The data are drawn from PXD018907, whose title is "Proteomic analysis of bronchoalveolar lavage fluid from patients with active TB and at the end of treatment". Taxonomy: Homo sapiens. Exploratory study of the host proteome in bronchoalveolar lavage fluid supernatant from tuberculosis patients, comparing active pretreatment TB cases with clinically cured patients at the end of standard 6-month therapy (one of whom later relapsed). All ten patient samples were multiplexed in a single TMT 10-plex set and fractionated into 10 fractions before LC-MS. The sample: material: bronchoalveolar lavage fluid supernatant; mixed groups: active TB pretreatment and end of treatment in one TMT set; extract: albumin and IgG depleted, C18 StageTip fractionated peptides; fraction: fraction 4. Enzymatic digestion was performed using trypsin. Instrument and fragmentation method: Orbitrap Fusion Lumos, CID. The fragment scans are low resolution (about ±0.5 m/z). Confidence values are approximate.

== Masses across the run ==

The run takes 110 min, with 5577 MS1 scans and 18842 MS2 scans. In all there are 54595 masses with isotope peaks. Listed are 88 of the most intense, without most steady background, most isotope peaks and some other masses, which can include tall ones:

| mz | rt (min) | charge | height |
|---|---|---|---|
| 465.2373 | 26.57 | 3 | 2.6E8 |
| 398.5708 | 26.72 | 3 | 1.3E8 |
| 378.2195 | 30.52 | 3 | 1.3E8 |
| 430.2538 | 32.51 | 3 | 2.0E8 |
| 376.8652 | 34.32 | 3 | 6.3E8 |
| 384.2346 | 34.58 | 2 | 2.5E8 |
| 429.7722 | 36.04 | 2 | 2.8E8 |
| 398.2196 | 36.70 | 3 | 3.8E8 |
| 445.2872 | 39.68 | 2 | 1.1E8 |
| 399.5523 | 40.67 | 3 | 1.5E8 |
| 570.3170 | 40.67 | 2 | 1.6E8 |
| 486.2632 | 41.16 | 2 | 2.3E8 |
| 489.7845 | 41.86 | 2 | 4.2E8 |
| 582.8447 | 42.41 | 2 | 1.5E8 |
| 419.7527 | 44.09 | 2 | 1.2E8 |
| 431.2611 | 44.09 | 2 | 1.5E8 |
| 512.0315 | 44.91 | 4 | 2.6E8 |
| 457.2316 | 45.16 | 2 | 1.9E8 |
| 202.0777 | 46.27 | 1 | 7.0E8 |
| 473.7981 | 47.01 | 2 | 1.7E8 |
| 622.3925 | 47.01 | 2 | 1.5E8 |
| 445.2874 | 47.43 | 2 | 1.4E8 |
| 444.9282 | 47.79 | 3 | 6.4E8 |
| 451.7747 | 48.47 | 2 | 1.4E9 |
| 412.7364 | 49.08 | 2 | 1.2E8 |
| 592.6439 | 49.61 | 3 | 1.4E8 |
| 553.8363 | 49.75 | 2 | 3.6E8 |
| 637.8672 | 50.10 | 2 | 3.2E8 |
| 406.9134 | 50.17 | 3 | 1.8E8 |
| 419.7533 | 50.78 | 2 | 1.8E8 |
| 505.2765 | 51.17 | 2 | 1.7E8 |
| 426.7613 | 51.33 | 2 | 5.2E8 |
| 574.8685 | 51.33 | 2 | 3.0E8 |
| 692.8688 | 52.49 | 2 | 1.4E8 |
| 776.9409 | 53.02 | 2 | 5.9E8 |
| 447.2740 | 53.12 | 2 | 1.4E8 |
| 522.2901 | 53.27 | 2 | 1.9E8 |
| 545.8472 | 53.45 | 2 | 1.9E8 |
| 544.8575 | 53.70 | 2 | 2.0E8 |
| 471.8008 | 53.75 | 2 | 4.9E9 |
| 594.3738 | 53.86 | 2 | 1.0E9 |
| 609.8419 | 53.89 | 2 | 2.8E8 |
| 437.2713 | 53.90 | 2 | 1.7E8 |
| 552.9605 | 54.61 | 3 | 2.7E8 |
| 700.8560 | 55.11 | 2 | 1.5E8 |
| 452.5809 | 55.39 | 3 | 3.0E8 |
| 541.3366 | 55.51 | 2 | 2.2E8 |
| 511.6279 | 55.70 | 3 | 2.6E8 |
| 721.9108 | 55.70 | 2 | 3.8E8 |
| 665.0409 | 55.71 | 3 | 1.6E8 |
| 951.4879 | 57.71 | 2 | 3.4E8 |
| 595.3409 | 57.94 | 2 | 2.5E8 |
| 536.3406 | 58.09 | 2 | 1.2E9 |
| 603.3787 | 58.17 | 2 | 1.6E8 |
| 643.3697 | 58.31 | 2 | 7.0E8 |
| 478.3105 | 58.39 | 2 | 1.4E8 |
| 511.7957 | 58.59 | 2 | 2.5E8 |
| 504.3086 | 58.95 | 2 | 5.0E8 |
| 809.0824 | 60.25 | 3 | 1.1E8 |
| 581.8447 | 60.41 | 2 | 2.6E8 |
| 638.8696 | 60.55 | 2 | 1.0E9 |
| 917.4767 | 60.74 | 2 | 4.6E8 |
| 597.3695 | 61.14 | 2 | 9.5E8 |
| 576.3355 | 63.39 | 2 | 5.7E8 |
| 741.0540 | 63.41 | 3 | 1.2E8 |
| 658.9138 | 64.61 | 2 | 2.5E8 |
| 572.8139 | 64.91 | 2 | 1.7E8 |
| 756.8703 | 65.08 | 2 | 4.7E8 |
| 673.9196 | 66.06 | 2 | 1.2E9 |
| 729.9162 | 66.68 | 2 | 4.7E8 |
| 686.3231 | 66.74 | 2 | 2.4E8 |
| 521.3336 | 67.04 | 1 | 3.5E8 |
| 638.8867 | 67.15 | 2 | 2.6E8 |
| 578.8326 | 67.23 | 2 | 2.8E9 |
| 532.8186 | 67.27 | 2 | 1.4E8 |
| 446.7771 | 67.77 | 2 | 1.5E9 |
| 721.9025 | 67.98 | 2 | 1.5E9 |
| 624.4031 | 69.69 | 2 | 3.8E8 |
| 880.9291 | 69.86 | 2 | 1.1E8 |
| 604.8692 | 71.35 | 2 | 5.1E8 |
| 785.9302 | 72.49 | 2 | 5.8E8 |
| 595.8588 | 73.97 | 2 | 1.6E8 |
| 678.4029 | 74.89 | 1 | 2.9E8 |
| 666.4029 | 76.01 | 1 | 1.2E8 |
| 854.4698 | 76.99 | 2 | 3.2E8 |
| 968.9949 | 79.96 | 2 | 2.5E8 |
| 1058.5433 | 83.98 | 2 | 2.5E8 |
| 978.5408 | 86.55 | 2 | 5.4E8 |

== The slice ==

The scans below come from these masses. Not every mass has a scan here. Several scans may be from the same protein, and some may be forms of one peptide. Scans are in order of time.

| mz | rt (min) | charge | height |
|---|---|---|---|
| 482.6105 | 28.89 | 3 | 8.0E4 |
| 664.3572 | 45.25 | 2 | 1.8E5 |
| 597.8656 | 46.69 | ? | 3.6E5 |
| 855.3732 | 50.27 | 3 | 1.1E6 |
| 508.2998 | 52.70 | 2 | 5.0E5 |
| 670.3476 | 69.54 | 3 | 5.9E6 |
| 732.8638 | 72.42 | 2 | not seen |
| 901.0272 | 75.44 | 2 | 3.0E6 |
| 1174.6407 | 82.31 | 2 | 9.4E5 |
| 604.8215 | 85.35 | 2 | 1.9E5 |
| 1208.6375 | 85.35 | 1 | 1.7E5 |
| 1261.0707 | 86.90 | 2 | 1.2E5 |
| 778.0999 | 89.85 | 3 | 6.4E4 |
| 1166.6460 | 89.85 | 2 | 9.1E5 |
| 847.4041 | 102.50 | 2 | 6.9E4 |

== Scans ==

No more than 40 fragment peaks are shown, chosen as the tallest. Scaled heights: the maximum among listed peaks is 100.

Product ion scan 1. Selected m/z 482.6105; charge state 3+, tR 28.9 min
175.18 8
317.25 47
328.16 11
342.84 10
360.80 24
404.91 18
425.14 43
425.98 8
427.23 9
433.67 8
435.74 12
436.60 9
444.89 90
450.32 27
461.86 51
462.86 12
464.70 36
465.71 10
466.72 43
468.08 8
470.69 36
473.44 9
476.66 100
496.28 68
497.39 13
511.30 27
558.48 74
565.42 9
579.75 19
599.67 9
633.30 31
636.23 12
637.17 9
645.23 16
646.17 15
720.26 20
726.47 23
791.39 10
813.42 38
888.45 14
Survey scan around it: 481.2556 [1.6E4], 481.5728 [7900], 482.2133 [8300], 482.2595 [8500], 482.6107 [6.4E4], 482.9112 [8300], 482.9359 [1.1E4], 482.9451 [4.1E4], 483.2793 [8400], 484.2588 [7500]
Best match: [TMT6plex]-QSLPASHAHLR
Confidence: 99%
From: Alpha-2-macroglobulin (A2M, P01023)
Fragment annotation: 175.18 y1 | 317.25 y5++ | 360.80 y6++ | 425.14 y3 | 425.98 y3 M+1 | 427.23 b2-H2O | 444.89 y8++ | 466.72 b7-H2O++ | 476.66 precursor-H2O+++ | 496.28 y4 | 497.39 y4 M+1 | 511.30 b8++ | 558.48 b3 | 579.75 b9++ | 633.30 y5 | 636.23 b10++ | 720.26 y6 | 726.47 b5 | 791.39 y7 | 813.42 b6 | 888.45 y8

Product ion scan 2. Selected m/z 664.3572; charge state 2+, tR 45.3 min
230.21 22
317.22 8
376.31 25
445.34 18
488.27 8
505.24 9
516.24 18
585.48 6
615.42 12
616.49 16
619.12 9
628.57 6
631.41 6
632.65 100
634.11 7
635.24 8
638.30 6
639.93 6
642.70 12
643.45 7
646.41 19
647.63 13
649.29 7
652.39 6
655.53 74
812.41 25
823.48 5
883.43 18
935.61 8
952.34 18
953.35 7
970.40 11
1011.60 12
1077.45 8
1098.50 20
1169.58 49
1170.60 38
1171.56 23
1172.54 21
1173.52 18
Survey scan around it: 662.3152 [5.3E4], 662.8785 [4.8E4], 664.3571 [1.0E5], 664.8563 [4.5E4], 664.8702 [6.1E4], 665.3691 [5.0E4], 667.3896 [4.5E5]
Best match: [TMT6plex]-SQAFC[Carbamidomethyl]EK[TMT6plex]
Confidence: 95%
From: Alpha-2-macroglobulin (A2M, P01023)
Fragment annotation: 317.22 b1 | 376.31 y1 | 445.34 b2 | 505.24 y2 | 516.24 b3 | 635.24 a4 | 646.41 b4-NH3 | 655.53 precursor-H2O++ | 812.41 y4 | 823.48 b5 | 883.43 y5 | 952.34 b6 | 953.35 b6 M+1 | 1011.60 y6

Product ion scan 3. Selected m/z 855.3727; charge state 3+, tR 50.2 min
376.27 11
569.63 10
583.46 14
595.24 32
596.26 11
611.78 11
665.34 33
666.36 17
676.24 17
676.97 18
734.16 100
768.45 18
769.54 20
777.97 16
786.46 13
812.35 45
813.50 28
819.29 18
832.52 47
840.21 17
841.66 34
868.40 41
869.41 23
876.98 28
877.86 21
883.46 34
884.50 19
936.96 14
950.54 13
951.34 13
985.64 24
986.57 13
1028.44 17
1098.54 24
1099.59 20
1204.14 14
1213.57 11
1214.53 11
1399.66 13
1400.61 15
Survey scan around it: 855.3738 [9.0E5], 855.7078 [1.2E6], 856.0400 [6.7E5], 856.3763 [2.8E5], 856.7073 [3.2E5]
Against scan 2, the neutral mass is about 1236.40 Da heavier. Recurring here: that scan's y1, y4 and y5.
Best match: [TMT6plex]-YSDASDC[Carbamidomethyl]HGEDSQAFC[Carbamidomethyl]EK[TMT6plex]
Confidence: 99%
From: Alpha-2-macroglobulin (A2M, P01023)
Fragment annotation: 376.27 y1 | 583.46 b8++ | 595.24 b3 | 596.26 b3 M+1 | 611.78 b9++ | 665.34 y3 | 676.24 b10++ | 734.16 b11++ | 768.45 b12-H2O++ | 812.35 y4 | 813.50 y4 M+1 | 832.52 b13-H2O++ | 841.66 b13++ | 868.40 b6 | 869.41 b6 M+1 | 876.98 b14++ | 883.46 y5 | 884.50 y5 M+1 | 950.54 b15++ | 985.64 y15++ | 1028.44 b7 | 1098.54 y7 | 1099.59 y7 M+1 | 1213.57 y8 | 1399.66 y10

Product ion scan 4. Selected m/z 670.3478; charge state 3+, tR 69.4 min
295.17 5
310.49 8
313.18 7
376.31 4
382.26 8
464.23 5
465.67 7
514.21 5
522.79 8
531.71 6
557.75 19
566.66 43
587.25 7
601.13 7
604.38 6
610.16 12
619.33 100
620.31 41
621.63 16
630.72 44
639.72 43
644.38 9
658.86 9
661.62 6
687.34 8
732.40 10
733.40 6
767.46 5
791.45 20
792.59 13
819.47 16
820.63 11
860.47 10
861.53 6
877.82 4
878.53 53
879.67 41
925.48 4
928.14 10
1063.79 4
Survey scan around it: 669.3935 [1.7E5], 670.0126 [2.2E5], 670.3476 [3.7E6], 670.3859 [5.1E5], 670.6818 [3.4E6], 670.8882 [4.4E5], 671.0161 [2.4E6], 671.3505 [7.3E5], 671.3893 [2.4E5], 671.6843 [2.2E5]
Best match: [TMT6plex]-VDLSFSPSQSLPASHAH
Confidence: 90%
From: Alpha-2-macroglobulin (A2M, P01023)
Fragment annotation: 310.49 y6++ or y9-H2O+++ | 557.75 y11-NH3++ or y11-H2O++ | 566.66 y11++ | 610.16 y12++ | 619.33 y6 | 620.31 y6 M+1 | 639.72 b10++ | 644.38 b4 | 732.40 y7 | 733.40 y7 M+1 | 791.45 b5 | 792.59 b5 M+1 | 819.47 y8 | 860.47 b6-H2O | 861.53 b6-H2O M+1 | 878.53 b6

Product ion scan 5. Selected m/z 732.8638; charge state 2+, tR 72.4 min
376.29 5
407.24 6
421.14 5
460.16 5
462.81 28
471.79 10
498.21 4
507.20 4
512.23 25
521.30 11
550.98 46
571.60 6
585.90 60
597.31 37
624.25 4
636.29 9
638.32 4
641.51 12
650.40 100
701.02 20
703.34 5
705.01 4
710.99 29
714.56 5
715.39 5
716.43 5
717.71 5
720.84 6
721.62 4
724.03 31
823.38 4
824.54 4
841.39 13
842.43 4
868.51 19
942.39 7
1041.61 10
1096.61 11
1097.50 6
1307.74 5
Best match: [TMT6plex]-TEHPFTVEEF
Confidence: 99%
From: Alpha-2-macroglobulin (A2M, P01023)
Fragment annotation: 407.24 y3-NH3 | 460.16 b2 | 462.81 b6-H2O++ | 471.79 b6++ | 512.23 b7-H2O++ | 521.30 b7++ | 585.90 b8++ | 597.31 b3 | 624.25 y5 | 641.51 b9-H2O++ | 650.40 b9++ | 724.03 precursor-H2O++ | 823.38 b5-H2O | 841.39 b5 | 842.43 b5 M+1 | 868.51 y7 | 942.39 b6 | 1041.61 b7

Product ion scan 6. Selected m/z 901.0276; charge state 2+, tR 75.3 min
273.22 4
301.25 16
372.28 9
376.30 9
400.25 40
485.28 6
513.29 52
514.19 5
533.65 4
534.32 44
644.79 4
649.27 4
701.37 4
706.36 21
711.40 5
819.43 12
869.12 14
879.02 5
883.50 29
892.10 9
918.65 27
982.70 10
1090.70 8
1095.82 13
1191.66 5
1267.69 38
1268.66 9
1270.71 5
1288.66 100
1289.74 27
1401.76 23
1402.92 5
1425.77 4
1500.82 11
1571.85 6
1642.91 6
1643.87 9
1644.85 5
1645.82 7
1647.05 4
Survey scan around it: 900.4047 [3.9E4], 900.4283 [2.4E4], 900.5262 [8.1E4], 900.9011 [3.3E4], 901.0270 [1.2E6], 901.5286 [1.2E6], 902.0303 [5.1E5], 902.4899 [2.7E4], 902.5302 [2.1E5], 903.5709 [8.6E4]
Best match: [TMT6plex]-AVLPTGDVIGDSAK[TMT6plex]
Confidence: 99%
From: Alpha-2-macroglobulin (A2M, P01023)
Fragment annotation: 273.22 a1 | 301.25 b1 | 372.28 a2 | 376.30 y1 | 400.25 b2 | 485.28 a3 | 513.29 b3 | 514.19 b3 M+1 | 534.32 y3 | 644.79 y11++ | 649.27 y4 | 701.37 y12++ | 706.36 y5 | 711.40 b5 | 819.43 y6 | 883.50 b7 | 892.10 precursor-H2O++ | 918.65 y7 | 982.70 b8 | 1090.70 y9 | 1095.82 b9 | 1191.66 y10 | 1267.69 b11 | 1268.66 b11 M+1 | 1270.71 y11-H2O | 1288.66 y11 | 1289.74 y11 M+1 | 1401.76 y12 | 1402.92 y12 M+1 | 1425.77 b13 | 1500.82 y13

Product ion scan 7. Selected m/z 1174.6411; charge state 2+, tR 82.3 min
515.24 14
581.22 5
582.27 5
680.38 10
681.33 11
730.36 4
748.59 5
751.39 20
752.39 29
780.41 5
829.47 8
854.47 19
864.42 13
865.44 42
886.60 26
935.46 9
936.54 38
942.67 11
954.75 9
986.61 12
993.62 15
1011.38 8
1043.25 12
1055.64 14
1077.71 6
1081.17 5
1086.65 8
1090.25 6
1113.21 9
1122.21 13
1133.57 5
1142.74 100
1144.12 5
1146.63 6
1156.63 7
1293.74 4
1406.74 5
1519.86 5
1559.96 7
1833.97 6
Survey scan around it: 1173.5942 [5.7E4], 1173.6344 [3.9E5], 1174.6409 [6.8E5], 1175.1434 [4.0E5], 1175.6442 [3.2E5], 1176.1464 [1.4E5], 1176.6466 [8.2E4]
Best match: [TMT6plex]-AVDQSVLLM[Oxidation]K[TMT6plex]PDAELSAS
Confidence: 99%
From: Alpha-2-macroglobulin (A2M, P01023)
Fragment annotation: 515.24 b3 | 730.36 b5 | 751.39 y12-H2O++ | 780.41 b10++ | 829.47 b6 | 886.60 b12++ | 942.67 b7 | 986.61 b14++ | 1043.25 b15++ | 1055.64 b8 | 1077.71 b16-H2O++ | 1086.65 b16++ | 1113.21 b17-H2O++ | 1122.21 b17++ | 1146.63 y9 | 1293.74 y10 | 1406.74 y11 | 1519.86 y12 | 1559.96 b10 | 1833.97 y15

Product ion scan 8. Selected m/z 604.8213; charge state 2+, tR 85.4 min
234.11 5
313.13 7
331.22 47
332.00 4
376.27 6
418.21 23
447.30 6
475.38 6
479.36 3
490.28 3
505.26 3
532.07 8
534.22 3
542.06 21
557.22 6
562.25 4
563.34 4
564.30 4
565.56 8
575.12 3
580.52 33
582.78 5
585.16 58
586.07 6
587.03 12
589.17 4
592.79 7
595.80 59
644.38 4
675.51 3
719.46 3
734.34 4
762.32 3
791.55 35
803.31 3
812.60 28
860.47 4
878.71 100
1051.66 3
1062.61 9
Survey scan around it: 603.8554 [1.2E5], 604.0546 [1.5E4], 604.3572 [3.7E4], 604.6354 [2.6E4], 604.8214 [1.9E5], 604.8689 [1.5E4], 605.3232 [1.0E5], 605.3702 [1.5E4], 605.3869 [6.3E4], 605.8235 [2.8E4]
Against scan 4, this peptide measures about 800.39 Da lighter. Recurring here: scan 4's b4, b5 and b6.
Best match: [TMT6plex]-VDLSFSPSQ
Confidence: 99%
From: Alpha-2-macroglobulin (A2M, P01023)
Fragment annotation: 234.11 y2 | 313.13 y3-H2O | 331.22 y3 | 418.21 y4 | 595.80 precursor-H2O++ | 644.38 b4 | 791.55 b5 | 860.47 b6-H2O | 878.71 b6 | 1062.61 b8

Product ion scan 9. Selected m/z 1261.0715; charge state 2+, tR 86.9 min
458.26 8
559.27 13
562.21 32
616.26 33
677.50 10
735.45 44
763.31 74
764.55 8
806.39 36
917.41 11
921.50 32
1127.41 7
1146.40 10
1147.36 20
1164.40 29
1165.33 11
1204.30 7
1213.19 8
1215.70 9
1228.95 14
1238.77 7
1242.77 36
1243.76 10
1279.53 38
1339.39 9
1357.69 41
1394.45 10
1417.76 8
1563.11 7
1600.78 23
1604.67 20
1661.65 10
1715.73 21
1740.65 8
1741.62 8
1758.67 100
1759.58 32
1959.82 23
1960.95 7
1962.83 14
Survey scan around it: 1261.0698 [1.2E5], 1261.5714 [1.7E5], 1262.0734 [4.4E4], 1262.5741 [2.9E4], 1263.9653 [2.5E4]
Best match: [TMT6plex]-DLTGFPGPLN[Deamidated]DQDN[Deamidated]EDC[Carbamidomethyl]INR
Confidence: 99%
From: Alpha-2-macroglobulin (A2M, P01023)
Fragment annotation: 458.26 b2 | 559.27 b3 | 562.21 y4 | 616.26 b4 | 735.45 a5 | 763.31 b5 | 806.39 y6 | 917.41 b7 | 921.50 y7 | 1146.40 y9-H2O | 1147.36 y9-NH3 | 1164.40 y9 | 1165.33 y9 M+1 | 1242.77 b10 | 1243.76 b10 M+1 | 1279.53 y10 | 1357.69 b11 | 1394.45 y11 | 1600.78 b13 | 1604.67 y13 | 1661.65 y14 | 1715.73 b14 | 1740.65 y15-H2O | 1741.62 y15-H2O M+1 | 1758.67 y15 | 1759.58 y15 M+1 | 1959.82 b16 | 1960.95 b16 M+1 | 1962.83 y17

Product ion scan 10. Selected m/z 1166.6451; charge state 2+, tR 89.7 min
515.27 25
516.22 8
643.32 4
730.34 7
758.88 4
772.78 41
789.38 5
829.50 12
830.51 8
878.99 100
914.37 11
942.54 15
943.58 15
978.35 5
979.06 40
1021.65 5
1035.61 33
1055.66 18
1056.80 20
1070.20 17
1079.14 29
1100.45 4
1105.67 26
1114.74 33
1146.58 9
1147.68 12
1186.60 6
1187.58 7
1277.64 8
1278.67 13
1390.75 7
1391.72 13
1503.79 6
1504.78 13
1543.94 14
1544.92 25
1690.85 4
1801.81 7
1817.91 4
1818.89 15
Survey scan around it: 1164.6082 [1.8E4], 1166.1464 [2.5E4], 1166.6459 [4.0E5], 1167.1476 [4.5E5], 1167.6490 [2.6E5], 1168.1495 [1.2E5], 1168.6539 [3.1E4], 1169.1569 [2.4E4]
Compared with scan 7, the neutral mass is about 15.99 Da lighter. Recurring here: scan 7's b3, b5, b6, b7, b8 and y9. Shifted by that mass, divided by the ion's charge: scan 7's b10 to 1543.94, b10++ to 772.78, b12++ to 878.99, y10 to 1277.64, y11 to 1390.75.
Best match: [TMT6plex]-AVDQSVLLMK[TMT6plex]PDAELSAS
Confidence: 99%
From: Alpha-2-macroglobulin (A2M, P01023)
Fragment annotation: 515.27 b3 | 516.22 b3 M+1 | 643.32 b4 | 730.34 b5 | 772.78 b10++ | 789.38 y8 | 829.50 b6 | 830.51 b6 M+1 | 878.99 b12++ | 942.54 b7 | 1055.66 b8 | 1146.58 y9 | 1186.60 b9 | 1277.64 y10 | 1390.75 y11 | 1503.79 y12 | 1543.94 b10 | 1817.91 y15

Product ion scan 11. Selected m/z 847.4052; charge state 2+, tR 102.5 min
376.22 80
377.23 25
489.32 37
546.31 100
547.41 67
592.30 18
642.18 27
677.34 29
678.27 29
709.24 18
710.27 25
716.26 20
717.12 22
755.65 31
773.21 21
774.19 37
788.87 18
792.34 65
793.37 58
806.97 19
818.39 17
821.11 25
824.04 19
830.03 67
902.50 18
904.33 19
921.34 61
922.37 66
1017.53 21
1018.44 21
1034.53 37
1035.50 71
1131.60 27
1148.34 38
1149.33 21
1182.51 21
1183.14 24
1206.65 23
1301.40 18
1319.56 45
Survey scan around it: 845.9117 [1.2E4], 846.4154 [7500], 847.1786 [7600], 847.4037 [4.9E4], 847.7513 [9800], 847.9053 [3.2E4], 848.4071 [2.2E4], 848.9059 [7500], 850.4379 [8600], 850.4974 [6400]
Best match: DM[Oxidation]YSFLEDMGLK[TMT6plex]
Confidence: 99%
From: Alpha-2-macroglobulin (A2M, P01023)
Fragment annotation: 376.22 y1 | 377.23 y1 M+1 | 489.32 y2 | 546.31 y3 | 642.18 b5-H2O | 677.34 y4 | 716.26 y10++ | 773.21 b6 | 792.34 y5 | 904.33 y6-NH3 | 921.34 y6 | 1017.53 y7-NH3 | 1034.53 y7 | 1148.34 b9 | 1149.33 b9 M+1

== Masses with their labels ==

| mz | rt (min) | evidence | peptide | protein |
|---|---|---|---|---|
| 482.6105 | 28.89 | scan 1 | [TMT6plex]-QSLPASHAHLR | A2M |
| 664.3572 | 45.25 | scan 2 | [TMT6plex]-SQAFC[Carbamidomethyl]EK[TMT6plex] | A2M |
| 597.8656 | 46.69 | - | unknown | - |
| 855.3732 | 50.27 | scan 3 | [TMT6plex]-YSDASDC[Carbamidomethyl]HGEDSQAFC[Carbamidomethyl]EK[TMT6plex] | A2M |
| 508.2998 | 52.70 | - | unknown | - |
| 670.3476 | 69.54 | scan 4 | [TMT6plex]-VDLSFSPSQSLPASHAH | A2M |
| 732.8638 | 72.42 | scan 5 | [TMT6plex]-TEHPFTVEEF | A2M |
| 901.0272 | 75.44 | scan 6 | [TMT6plex]-AVLPTGDVIGDSAK[TMT6plex] | A2M |
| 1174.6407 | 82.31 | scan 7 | [TMT6plex]-AVDQSVLLM[Oxidation]K[TMT6plex]PDAELSAS | A2M |
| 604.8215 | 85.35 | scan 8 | [TMT6plex]-VDLSFSPSQ | A2M |
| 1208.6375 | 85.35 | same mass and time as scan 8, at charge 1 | [TMT6plex]-VDLSFSPSQ | A2M |
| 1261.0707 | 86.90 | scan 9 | [TMT6plex]-DLTGFPGPLN[Deamidated]DQDN[Deamidated]EDC[Carbamidomethyl]INR | A2M |
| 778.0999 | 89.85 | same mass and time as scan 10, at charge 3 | [TMT6plex]-AVDQSVLLMK[TMT6plex]PDAELSAS | A2M |
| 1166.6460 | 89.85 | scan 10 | [TMT6plex]-AVDQSVLLMK[TMT6plex]PDAELSAS | A2M |
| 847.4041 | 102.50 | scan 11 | DM[Oxidation]YSFLEDMGLK[TMT6plex] | A2M |

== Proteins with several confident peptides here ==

- Scans 1, 2, 3, 4, 5, 6, 7, 8, 9, 10 and 11: 10 peptides of Alpha-2-macroglobulin (A2M, P01023). These scans cover residues 215-224, 272-289, 544-557, 568-586, 599-616, 626-645 and 665-676 of its 1474 residues.